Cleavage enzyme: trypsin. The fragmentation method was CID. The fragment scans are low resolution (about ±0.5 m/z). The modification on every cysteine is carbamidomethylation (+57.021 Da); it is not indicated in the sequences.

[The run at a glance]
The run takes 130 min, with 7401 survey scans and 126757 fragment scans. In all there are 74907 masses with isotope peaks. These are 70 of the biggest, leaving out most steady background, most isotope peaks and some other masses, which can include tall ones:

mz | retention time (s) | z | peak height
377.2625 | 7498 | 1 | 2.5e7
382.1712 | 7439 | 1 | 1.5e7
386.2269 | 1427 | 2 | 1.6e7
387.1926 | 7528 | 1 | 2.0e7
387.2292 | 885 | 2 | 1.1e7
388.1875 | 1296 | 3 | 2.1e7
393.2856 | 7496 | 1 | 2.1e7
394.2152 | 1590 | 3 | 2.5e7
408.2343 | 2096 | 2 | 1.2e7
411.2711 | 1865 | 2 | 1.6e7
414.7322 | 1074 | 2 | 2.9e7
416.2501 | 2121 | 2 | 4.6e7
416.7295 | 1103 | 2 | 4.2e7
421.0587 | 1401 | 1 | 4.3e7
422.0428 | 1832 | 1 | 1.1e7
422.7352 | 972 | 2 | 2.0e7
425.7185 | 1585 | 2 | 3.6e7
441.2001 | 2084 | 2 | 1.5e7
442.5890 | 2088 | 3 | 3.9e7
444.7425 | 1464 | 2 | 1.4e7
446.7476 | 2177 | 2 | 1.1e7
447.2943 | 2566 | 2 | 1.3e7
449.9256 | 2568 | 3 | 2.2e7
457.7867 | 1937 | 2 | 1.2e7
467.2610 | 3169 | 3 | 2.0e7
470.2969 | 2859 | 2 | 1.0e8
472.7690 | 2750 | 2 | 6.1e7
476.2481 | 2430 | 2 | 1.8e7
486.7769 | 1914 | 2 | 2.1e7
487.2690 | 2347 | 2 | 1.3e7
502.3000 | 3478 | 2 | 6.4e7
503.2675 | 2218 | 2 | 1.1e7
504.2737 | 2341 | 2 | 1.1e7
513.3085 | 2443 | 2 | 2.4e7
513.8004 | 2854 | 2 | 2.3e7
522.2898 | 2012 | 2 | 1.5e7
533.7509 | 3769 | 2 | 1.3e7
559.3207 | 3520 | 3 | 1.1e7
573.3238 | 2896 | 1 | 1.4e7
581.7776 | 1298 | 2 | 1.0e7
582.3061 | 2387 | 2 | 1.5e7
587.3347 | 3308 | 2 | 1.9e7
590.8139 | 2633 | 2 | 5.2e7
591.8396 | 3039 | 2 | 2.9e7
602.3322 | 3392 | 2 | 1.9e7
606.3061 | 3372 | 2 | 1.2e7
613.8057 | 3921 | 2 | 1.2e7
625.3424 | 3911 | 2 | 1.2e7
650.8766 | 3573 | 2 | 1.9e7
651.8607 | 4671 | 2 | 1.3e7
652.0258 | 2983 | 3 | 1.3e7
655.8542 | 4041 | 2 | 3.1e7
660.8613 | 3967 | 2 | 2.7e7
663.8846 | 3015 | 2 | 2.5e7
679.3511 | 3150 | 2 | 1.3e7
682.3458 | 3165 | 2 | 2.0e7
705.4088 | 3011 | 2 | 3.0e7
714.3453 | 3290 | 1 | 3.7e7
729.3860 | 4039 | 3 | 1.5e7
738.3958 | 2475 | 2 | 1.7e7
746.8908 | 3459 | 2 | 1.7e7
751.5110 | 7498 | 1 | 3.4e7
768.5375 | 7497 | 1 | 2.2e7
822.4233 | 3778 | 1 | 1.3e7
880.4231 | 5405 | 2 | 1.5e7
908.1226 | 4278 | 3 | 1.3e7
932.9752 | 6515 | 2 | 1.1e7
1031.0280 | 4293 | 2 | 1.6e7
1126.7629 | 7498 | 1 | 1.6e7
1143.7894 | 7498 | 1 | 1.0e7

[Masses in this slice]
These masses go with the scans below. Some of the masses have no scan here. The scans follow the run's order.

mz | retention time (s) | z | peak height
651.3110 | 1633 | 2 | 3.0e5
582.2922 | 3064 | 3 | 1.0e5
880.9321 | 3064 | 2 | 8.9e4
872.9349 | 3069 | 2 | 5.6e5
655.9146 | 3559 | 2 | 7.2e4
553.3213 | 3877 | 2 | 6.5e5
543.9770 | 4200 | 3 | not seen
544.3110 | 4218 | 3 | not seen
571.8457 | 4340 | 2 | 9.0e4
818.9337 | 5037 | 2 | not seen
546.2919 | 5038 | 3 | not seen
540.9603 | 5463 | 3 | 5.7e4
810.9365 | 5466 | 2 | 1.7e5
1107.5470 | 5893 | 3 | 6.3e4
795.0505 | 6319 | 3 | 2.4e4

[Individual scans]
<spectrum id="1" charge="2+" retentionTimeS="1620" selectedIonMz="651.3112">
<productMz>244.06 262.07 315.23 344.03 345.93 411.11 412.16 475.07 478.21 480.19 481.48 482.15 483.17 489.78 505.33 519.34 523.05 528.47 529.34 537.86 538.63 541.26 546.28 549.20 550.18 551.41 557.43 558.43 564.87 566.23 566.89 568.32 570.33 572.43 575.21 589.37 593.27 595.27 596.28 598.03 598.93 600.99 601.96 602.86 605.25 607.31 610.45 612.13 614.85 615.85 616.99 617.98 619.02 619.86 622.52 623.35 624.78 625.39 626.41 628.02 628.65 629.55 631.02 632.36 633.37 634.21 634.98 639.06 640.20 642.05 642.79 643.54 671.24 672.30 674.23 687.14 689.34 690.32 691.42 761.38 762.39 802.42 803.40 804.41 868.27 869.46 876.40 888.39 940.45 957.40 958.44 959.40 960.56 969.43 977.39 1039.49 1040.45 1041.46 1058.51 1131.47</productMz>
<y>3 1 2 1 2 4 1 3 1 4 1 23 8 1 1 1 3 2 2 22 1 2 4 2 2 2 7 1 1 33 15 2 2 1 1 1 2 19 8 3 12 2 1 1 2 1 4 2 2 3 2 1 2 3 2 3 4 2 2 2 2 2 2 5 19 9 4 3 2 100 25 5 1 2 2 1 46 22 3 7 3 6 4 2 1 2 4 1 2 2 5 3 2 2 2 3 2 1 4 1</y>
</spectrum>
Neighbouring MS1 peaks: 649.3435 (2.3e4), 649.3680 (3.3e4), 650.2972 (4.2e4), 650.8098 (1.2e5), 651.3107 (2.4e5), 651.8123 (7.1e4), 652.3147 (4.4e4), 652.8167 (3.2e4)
Best hit: GLGPTDSQACAPK (confidence 99%)
Fragment assignments:
* 244.06 = y2+
* 315.23 = y3+
* 537.86 = y10++
* 541.26 = b6+
* 546.28 = y5+
* 566.23 = y11++
* 610.45 = b7-H2O+
* 642.05 = prec-H2O++
* 674.23 = y6+
* 761.38 = y7+
* 762.39 = y7+ iso1
* 876.40 = y8+
* 969.43 = b10-H2O+
* 1058.51 = b11+

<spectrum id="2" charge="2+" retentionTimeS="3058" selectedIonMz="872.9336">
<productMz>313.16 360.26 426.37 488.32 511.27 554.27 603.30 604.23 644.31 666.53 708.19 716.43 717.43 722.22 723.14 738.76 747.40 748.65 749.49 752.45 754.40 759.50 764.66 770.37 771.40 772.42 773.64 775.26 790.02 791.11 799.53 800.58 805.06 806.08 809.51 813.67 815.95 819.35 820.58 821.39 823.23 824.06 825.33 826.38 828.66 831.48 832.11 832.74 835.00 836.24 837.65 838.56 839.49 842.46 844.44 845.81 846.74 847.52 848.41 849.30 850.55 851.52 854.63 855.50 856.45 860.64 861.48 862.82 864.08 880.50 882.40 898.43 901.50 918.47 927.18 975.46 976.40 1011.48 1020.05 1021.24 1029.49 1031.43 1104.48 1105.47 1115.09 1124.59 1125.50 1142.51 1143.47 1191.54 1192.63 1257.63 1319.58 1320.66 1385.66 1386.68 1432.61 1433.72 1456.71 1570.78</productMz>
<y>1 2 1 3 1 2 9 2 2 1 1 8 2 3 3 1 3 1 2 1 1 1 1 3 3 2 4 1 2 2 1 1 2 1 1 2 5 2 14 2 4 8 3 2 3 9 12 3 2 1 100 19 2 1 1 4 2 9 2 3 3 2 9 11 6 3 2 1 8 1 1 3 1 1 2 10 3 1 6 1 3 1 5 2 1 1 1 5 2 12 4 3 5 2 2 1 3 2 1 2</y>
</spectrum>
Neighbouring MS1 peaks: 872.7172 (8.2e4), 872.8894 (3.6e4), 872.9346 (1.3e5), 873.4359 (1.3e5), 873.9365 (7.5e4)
Best hit: AQILQSEGAMLDQANR (confidence 99%)
Fragment assignments:
* 603.30 = y5+
* 604.23 = y5+ iso1
* 716.43 = y6+
* 717.43 = y6+ iso1
* 770.37 = b7+
* 837.65 = y15++
* 847.52 = y7+
* 848.41 = y7+ iso1
* 864.08 = prec-H2O++
* 898.43 = b9+
* 975.46 = y9+
* 976.40 = y9+ iso1
* 1029.49 = b10+
* 1104.48 = y10+
* 1105.47 = y10+ iso1
* 1142.51 = b11+
* 1143.47 = b11+ iso1
* 1191.54 = y11+
* 1192.63 = y11+ iso1
* 1257.63 = b12+
* 1319.58 = y12+
* 1320.66 = y12+ iso1
* 1432.61 = y13+
* 1433.72 = y13+ iso1

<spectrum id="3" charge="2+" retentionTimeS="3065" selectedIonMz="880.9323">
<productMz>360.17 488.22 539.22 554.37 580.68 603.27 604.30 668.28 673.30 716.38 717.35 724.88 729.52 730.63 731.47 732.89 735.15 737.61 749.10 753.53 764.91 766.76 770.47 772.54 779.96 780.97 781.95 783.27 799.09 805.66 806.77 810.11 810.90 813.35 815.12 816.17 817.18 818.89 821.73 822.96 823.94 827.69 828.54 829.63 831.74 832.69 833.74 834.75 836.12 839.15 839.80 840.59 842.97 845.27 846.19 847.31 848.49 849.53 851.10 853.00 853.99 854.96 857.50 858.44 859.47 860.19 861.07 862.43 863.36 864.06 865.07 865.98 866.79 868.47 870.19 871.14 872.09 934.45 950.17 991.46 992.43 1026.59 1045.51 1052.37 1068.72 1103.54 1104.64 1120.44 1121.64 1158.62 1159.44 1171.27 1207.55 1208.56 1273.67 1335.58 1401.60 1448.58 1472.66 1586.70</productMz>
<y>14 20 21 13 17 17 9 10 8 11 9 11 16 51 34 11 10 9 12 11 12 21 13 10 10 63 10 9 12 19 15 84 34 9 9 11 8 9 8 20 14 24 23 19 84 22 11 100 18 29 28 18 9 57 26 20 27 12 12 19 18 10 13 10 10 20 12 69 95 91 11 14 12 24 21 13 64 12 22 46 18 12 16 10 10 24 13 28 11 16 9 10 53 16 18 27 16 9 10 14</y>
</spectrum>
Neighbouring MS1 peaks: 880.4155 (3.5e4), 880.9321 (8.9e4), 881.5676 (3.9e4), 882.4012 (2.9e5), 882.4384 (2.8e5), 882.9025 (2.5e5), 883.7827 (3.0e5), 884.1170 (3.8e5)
Relative to scan 2, the neutral mass is about 16.00 Da heavier. Shared peaks include scan 2's b7+, y5+ and y6+. Shifted by that mass: scan 2's b10+ to 1045.51, b11+ to 1158.62, b12+ to 1273.67, y7+ to 863.36, y9+ to 991.46.
Best hit: AQILQSEGAM(ox)LDQANR (confidence 99%)
Fragment assignments:
* 360.17 = y3+
* 488.22 = y4+
* 554.37 = b5+
* 603.27 = y5+
* 668.28 = y12++
* 716.38 = y6+
* 724.88 = y13++
* 770.47 = b7+
* 845.27 = y15++
* 863.36 = y7+
* 872.09 = prec-H2O++
* 934.45 = y8+
* 991.46 = y9+
* 992.43 = y9+ iso1
* 1045.51 = b10+
* 1120.44 = y10+
* 1121.64 = y10+ iso1
* 1158.62 = b11+
* 1159.44 = b11+ iso1
* 1207.55 = y11+
* 1208.56 = y11+ iso1
* 1273.67 = b12+
* 1335.58 = y12+
* 1401.60 = b13+
* 1448.58 = y13+
* 1472.66 = b14+
* 1586.70 = b15+

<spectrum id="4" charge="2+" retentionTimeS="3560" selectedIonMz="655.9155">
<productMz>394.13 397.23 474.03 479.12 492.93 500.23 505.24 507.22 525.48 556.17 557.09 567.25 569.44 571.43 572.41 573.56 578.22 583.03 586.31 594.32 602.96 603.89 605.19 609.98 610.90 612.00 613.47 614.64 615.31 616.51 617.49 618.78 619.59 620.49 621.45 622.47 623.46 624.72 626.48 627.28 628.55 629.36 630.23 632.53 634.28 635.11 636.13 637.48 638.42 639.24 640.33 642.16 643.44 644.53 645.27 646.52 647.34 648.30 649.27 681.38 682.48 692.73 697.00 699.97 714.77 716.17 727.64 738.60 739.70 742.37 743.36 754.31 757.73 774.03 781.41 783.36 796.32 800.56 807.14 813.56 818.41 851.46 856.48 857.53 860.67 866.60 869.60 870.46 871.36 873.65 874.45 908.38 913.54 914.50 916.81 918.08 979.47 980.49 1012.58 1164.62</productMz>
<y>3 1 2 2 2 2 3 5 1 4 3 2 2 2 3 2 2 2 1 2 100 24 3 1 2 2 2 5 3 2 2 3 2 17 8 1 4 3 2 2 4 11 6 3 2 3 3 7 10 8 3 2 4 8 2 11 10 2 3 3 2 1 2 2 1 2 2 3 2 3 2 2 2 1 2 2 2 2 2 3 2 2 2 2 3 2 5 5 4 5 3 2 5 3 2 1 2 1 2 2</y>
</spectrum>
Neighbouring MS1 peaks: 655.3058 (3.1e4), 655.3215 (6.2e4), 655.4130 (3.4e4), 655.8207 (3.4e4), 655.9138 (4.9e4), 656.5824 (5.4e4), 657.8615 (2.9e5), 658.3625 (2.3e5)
Best hit: VVVVGGGIGGALLAK selected as M+1 (confidence 70%)
Fragment assignments:
* 572.41 = y6+
* 629.36 = y7+
* 630.23 = y7+ iso1
* 646.52 = prec-H2O++
* 681.38 = b8+
* 738.60 = b9+
* 739.70 = b9+ iso1
* 913.54 = y11+
* 914.50 = y11+ iso1
* 1012.58 = y12+

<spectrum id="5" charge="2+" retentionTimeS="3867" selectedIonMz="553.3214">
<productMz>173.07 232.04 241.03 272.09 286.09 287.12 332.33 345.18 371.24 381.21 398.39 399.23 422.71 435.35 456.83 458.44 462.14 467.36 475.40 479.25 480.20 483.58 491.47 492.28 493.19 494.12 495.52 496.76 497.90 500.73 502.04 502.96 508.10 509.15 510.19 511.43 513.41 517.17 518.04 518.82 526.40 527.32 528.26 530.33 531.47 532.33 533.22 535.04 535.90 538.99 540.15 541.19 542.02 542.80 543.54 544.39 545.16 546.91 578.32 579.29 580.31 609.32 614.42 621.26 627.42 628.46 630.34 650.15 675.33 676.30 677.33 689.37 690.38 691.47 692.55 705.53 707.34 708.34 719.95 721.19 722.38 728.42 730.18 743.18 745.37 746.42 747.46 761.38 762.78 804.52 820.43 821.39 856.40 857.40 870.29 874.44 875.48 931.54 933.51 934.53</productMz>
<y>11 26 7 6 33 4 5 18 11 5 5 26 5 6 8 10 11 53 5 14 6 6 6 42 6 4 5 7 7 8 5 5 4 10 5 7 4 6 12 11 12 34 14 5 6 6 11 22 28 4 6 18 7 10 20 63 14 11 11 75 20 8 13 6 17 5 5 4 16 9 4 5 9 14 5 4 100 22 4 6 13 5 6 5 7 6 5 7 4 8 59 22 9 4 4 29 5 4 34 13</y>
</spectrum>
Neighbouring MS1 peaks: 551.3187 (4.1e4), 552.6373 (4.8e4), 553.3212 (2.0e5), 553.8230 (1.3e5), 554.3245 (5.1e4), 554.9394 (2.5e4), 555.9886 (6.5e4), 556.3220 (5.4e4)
Best hit: TALLQSFLGR (confidence 99%)
Fragment assignments:
* 173.07 = b2+
* 232.04 = y2+
* 286.09 = b3+
* 345.18 = y3+
* 371.24 = a4+
* 381.21 = b4-H2O+
* 399.23 = b4+
* 467.36 = y8++
* 492.28 = y4+
* 493.19 = y4+ iso1
* 527.32 = b5+
* 528.26 = b5+ iso1
* 544.39 = prec-H2O++
* 579.29 = y5+
* 580.31 = y5+ iso1
* 614.42 = b6+
* 689.37 = y6-H2O+
* 707.34 = y6+
* 708.34 = y6+ iso1
* 761.38 = b7+
* 820.43 = y7+
* 821.39 = y7+ iso1
* 856.40 = b8-H2O+
* 874.44 = b8+
* 875.48 = b8+ iso1
* 931.54 = b9+
* 933.51 = y8+
* 934.53 = y8+ iso1

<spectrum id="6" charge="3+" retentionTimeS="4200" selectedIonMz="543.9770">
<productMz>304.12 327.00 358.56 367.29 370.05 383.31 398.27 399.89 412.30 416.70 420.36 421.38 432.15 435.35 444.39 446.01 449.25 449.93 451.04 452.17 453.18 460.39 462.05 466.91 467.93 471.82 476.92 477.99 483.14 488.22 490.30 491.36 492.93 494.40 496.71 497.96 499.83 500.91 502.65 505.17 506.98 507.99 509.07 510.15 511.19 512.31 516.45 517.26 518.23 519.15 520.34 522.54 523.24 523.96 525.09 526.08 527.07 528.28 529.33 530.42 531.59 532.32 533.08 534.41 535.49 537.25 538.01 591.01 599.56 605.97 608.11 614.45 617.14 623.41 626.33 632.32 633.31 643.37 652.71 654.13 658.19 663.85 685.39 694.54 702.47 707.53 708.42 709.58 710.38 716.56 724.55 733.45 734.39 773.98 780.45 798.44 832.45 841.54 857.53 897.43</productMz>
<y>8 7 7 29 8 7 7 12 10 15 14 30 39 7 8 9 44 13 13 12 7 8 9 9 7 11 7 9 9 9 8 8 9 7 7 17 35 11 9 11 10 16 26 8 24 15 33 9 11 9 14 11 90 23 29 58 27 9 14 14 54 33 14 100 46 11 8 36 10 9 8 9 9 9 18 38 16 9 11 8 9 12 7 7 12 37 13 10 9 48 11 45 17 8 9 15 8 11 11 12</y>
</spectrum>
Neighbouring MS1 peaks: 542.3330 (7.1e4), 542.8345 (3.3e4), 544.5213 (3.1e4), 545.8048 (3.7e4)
Best hit: VVQALSSLVTSLQER (confidence 99%)
Fragment assignments:
* 304.12 = y2+
* 327.00 = b3+
* 398.27 = b4+
* 399.89 = b8++
* 416.70 = y7++
* 432.15 = y3+
* 449.25 = b9++
* 499.83 = b10++
* 511.19 = b5+
* 534.41 = b11-H2O++
* 591.01 = b12-H2O++
* 632.32 = y5+
* 633.31 = y5+ iso1
* 663.85 = b13++
* 685.39 = b7+
* 716.56 = y13++
* 733.45 = y6+
* 734.39 = y6+ iso1
* 798.44 = b8+
* 832.45 = y7+
* 897.43 = b9+

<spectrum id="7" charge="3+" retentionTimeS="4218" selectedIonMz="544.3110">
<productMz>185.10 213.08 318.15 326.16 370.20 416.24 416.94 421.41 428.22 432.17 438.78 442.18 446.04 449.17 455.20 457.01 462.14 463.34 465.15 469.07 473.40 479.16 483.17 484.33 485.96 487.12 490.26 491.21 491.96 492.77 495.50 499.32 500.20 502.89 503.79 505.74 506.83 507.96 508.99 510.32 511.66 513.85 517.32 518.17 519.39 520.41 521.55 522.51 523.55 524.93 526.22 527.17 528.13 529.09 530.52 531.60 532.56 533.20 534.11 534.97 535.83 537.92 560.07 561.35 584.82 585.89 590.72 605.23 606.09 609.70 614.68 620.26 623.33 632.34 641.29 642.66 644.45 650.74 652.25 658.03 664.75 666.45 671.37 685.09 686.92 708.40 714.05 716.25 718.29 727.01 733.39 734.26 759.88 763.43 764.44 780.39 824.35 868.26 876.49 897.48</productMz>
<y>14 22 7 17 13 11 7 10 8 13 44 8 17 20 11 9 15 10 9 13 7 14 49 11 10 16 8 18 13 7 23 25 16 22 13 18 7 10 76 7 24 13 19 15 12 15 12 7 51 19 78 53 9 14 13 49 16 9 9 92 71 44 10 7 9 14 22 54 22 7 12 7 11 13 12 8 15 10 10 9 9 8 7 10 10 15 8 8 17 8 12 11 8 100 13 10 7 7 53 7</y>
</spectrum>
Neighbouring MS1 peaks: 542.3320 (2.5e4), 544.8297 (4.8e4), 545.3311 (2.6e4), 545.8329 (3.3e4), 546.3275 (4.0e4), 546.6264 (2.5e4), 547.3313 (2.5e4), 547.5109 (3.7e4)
Best hit: VVQALSSLVTSLQER selected as M+1 (confidence 35%)
Fragment assignments:
* 416.94 = y7++
* 432.17 = y3+
* 473.40 = y8++
* 537.92 = prec-H2O+++
* 632.34 = y5+
* 733.39 = y6+
* 897.48 = b9+

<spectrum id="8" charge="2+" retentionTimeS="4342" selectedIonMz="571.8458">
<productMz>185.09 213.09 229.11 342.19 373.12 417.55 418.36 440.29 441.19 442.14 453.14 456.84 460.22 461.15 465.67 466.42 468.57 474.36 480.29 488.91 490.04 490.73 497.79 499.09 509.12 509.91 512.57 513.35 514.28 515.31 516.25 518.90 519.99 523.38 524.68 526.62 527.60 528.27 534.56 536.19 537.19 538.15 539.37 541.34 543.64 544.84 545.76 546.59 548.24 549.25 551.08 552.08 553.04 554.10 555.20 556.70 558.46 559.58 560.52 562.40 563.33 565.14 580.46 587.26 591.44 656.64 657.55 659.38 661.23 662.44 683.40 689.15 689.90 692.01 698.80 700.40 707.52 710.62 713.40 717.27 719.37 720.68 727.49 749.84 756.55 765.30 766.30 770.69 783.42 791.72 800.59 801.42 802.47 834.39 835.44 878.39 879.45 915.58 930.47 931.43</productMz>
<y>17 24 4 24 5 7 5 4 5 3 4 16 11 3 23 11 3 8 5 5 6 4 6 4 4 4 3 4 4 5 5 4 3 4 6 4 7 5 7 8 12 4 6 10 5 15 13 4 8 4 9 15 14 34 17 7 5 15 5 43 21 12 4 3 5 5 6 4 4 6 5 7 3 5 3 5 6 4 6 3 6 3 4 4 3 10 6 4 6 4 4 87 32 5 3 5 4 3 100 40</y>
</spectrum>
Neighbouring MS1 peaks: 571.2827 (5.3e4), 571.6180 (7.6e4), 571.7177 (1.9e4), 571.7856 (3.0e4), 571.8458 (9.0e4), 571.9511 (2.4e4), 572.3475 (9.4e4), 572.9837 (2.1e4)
Best hit: LVEPLMSLLK (confidence 99%)
Fragment assignments:
* 185.09 = a2+
* 213.09 = b2+
* 342.19 = b3+
* 456.84 = y8-H2O++
* 460.22 = y4+
* 461.15 = y4+ iso1
* 465.67 = y8++
* 562.40 = prec-H2O++
* 683.40 = b6+
* 783.42 = y7-H2O+
* 801.42 = y7+
* 802.47 = y7+ iso1
* 930.47 = y8+
* 931.43 = y8+ iso1

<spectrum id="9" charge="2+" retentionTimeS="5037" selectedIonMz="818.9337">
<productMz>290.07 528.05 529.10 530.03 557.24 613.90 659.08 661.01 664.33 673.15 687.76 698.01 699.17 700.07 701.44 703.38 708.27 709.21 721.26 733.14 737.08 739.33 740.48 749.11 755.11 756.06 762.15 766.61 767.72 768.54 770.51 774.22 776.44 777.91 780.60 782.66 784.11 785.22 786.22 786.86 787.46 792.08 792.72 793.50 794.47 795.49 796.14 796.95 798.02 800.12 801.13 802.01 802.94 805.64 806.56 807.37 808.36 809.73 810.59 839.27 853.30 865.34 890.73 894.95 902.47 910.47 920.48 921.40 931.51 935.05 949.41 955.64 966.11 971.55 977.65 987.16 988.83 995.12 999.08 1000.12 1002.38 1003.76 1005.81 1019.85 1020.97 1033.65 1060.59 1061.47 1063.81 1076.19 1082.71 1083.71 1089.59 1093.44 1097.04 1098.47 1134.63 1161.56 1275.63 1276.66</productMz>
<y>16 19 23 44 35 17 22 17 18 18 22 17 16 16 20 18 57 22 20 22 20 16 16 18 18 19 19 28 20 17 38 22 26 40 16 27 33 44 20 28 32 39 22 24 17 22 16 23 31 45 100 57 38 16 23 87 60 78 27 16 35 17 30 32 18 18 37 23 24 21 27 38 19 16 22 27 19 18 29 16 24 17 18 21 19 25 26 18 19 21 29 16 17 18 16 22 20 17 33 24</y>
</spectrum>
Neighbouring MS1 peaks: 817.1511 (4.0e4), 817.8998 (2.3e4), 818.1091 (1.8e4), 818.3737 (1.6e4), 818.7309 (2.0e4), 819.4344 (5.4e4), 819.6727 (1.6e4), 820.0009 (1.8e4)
Best hit: M(ox)TLNQLLVELDGFK (confidence 90%)
Fragment assignments:
* 708.27 = y6+
* 709.21 = y6+ iso1
* 807.37 = y7+
* 809.73 = prec-H2O++
* 920.48 = y8+
* 921.40 = y8+ iso1
* 1033.65 = y9+
* 1161.56 = y10+
* 1275.63 = y11+
* 1276.66 = y11+ iso1

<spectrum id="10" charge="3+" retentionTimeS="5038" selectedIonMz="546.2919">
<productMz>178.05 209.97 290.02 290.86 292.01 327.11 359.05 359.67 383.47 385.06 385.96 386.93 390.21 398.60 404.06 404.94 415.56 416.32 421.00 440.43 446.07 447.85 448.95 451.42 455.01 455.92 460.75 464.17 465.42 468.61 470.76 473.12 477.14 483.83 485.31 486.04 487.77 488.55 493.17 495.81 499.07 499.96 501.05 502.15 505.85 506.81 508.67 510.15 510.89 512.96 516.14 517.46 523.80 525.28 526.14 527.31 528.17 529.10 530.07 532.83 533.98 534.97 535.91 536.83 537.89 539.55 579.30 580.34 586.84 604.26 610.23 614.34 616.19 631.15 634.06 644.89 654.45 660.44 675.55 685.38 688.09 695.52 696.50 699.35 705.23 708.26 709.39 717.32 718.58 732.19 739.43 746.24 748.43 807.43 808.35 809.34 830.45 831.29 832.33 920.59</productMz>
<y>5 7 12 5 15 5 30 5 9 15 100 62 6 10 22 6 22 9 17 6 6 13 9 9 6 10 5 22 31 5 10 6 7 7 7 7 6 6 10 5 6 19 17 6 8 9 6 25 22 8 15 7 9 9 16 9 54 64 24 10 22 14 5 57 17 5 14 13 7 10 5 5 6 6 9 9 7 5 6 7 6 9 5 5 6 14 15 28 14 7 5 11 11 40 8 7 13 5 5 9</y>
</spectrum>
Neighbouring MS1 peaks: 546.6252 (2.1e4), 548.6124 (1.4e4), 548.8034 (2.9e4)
Same neutral mass as scan 9, in a different charge state and at about the same time. The peaks in common include that scan's y6+, y7+ and y8+.
Best hit: M(ox)TLNQLLVELDGFK (confidence 90%)
Fragment assignments:
* 460.75 = y8++
* 465.42 = b8++
* 517.46 = y9++
* 579.30 = y5+
* 604.26 = b5+
* 699.35 = b6-H2O+
* 708.26 = y6+
* 717.32 = b6+
* 807.43 = y7+
* 808.35 = y7+ iso1
* 830.45 = b7+
* 831.29 = b7+ iso1
* 920.59 = y8+

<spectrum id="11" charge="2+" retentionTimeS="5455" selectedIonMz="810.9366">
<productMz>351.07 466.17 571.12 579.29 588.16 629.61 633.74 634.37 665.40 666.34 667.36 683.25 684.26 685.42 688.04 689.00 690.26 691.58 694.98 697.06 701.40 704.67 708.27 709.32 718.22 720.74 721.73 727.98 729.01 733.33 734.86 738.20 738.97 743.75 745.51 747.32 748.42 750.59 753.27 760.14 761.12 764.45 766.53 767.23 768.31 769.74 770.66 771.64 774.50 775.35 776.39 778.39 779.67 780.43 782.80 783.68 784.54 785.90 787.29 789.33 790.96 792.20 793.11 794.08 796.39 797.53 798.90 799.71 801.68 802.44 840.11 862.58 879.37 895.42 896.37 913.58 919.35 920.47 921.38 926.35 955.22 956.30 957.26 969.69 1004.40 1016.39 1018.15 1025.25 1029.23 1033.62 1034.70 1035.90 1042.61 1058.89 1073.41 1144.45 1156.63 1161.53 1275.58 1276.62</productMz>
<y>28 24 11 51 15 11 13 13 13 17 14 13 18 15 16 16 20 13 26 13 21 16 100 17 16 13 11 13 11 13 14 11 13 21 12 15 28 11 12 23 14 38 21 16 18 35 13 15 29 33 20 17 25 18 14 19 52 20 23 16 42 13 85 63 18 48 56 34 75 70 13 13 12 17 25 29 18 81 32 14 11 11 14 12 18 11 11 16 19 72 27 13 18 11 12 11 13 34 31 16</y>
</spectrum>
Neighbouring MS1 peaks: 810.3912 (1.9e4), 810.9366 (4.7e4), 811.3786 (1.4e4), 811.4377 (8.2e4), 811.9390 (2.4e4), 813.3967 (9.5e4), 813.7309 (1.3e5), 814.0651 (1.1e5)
Compared with scan 9, the neutral mass is about 15.99 Da lighter. Shared peaks include scan 9's y6+, y8+, y9+, y10+ and y11+.
Best hit: MTLNQLLVELDGFK (confidence 99%)
Fragment assignments:
* 351.07 = y3+
* 466.17 = y4+
* 571.12 = b5-NH3+
* 579.29 = y5+
* 588.16 = b5+
* 683.25 = b6-H2O+
* 684.26 = b6-NH3+
* 701.40 = b6+
* 708.27 = y6+
* 709.32 = y6+ iso1
* 745.51 = y13++
* 796.39 = b7-H2O+
* 801.68 = prec-H2O++
* 895.42 = b8-H2O+
* 913.58 = b8+
* 920.47 = y8+
* 921.38 = y8+ iso1
* 1033.62 = y9+
* 1034.70 = y9+ iso1
* 1042.61 = b9+
* 1161.53 = y10+
* 1275.58 = y11+
* 1276.62 = y11+ iso1

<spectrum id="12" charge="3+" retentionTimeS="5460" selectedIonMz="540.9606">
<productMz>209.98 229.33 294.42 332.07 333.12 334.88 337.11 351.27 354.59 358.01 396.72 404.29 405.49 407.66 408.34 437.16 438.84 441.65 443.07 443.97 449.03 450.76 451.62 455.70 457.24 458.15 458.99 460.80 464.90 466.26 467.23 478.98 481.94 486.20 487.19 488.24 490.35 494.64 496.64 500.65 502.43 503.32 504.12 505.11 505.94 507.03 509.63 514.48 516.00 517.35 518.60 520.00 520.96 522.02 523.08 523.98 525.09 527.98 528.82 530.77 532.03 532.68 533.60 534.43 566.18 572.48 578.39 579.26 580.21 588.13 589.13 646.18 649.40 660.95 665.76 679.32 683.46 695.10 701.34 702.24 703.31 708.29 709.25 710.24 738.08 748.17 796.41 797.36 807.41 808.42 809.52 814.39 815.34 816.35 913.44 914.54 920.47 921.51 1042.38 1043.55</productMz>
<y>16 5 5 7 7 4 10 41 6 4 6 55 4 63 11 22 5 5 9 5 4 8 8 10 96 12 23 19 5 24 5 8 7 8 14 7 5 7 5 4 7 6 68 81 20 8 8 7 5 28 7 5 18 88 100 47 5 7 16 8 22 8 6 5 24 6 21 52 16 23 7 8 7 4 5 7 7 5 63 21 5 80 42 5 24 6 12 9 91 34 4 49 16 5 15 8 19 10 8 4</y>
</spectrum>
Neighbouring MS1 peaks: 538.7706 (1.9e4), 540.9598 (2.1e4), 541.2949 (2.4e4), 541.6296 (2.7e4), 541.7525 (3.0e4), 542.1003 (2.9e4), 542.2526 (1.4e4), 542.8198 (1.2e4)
Same neutral mass as scan 11, at another charge and at about the same time. Recurring here: scan 11's b5+, b6+, b8+, y3+, y4+, y5+, y6+ and y8+.
Best hit: MTLNQLLVELDGFK (confidence 99%)
Fragment assignments:
* 333.12 = y3-H2O+
* 351.27 = y3+
* 404.29 = y7++
* 407.66 = b7++
* 457.24 = b8++
* 460.80 = y8++
* 466.26 = y4+
* 467.23 = y4+ iso1
* 517.35 = y9++
* 522.02 = b9++
* 578.39 = b10++
* 579.26 = y5+
* 580.21 = y5+ iso1
* 588.13 = b5+
* 589.13 = b5+ iso1
* 701.34 = b6+
* 702.24 = b6+ iso1
* 708.29 = y6+
* 709.25 = y6+ iso1
* 738.08 = b13++
* 796.41 = b7-H2O+
* 807.41 = y7+
* 808.42 = y7+ iso1
* 814.39 = b7+
* 815.34 = b7+ iso1
* 913.44 = b8+
* 914.54 = b8+ iso1
* 920.47 = y8+
* 921.51 = y8+ iso1

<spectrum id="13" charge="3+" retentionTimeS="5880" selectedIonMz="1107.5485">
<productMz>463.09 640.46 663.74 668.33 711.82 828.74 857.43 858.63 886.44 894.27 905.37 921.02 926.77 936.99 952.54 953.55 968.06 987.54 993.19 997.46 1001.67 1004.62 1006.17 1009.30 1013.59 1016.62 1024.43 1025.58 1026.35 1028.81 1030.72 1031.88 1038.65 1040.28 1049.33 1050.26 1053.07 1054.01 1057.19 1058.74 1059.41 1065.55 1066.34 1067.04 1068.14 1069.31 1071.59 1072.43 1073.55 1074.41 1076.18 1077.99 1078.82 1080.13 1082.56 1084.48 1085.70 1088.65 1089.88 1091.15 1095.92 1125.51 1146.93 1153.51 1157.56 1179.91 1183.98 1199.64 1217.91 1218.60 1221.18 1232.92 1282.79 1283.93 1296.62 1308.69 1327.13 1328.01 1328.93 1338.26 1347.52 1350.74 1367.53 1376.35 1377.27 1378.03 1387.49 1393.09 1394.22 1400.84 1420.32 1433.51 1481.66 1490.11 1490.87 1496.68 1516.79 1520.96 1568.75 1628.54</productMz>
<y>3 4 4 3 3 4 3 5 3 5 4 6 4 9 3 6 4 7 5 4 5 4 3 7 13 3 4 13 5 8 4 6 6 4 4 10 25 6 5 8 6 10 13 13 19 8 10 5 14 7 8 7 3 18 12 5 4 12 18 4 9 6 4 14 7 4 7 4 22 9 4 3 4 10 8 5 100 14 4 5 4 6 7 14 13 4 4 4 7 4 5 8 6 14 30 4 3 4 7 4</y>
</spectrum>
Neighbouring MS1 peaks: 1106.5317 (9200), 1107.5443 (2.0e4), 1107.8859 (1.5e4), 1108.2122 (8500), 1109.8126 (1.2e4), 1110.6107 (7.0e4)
Best hit: AIGVDLVSMEEAMTTADFISLHMPLTPSTNK selected as M+1 (confidence 99%)
Fragment assignments:
* 668.33 = b7+
* 857.43 = y8+
* 936.99 = y17++
* 1053.07 = y19++
* 1088.65 = y20++
* 1125.51 = y10+
* 1153.51 = y21++
* 1217.91 = y22++
* 1376.35 = y25++
* 1490.11 = y27++

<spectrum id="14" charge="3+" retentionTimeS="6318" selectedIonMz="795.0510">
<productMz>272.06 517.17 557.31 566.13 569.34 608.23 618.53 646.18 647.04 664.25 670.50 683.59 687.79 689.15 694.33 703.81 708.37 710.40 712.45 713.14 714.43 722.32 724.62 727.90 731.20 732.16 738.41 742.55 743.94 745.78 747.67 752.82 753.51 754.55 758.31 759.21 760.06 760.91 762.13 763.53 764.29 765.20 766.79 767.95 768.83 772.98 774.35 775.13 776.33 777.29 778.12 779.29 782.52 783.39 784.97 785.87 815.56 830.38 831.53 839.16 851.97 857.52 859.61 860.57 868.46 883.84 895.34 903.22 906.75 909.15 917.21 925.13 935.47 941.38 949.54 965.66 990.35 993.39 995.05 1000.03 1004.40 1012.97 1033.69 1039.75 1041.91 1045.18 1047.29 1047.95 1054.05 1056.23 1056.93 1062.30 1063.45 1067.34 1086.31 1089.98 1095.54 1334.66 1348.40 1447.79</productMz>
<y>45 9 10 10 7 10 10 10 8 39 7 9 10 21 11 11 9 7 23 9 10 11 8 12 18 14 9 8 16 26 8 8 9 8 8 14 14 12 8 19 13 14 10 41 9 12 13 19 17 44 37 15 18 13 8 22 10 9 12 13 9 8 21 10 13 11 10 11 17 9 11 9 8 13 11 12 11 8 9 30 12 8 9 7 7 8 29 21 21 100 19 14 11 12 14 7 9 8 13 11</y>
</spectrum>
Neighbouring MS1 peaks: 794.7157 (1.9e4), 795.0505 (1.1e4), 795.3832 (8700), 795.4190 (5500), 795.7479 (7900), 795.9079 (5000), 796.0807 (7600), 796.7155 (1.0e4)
Best hit: SENWFVDALNSAISGSFDGIPR selected as M+1 (confidence 90%)
Fragment assignments:
* 272.06 = y2+
* 517.17 = b4+
* 557.31 = y5+
* 646.18 = b5-H2O+
* 664.25 = b5+
* 724.62 = b13++
* 752.82 = y15++
* 767.95 = b14++
* 774.35 = y7-NH3+
* 830.38 = y8-H2O+
* 935.47 = y9+
* 949.54 = b8+
* 1056.23 = b20++
* 1334.66 = b12+
* 1447.79 = b13+

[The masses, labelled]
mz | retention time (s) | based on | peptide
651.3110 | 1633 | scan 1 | GLGPTDSQACAPK
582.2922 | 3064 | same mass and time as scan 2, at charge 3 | AQILQSEGAMLDQANR
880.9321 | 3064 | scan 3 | AQILQSEGAM(ox)LDQANR
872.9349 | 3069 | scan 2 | AQILQSEGAMLDQANR
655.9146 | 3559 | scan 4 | VVVVGGGIGGALLAK selected as M+1 (uncertain)
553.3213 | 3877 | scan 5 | TALLQSFLGR
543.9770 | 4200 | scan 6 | VVQALSSLVTSLQER
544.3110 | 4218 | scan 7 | VVQALSSLVTSLQER selected as M+1 (only a guess)
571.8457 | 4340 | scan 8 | LVEPLMSLLK
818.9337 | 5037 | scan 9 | M(ox)TLNQLLVELDGFK
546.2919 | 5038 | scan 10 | M(ox)TLNQLLVELDGFK
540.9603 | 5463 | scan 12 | MTLNQLLVELDGFK
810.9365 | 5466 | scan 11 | MTLNQLLVELDGFK
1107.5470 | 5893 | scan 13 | AIGVDLVSMEEAMTTADFISLHMPLTPSTNK selected as M+1
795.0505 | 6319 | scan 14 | SENWFVDALNSAISGSFDGIPR selected as M+1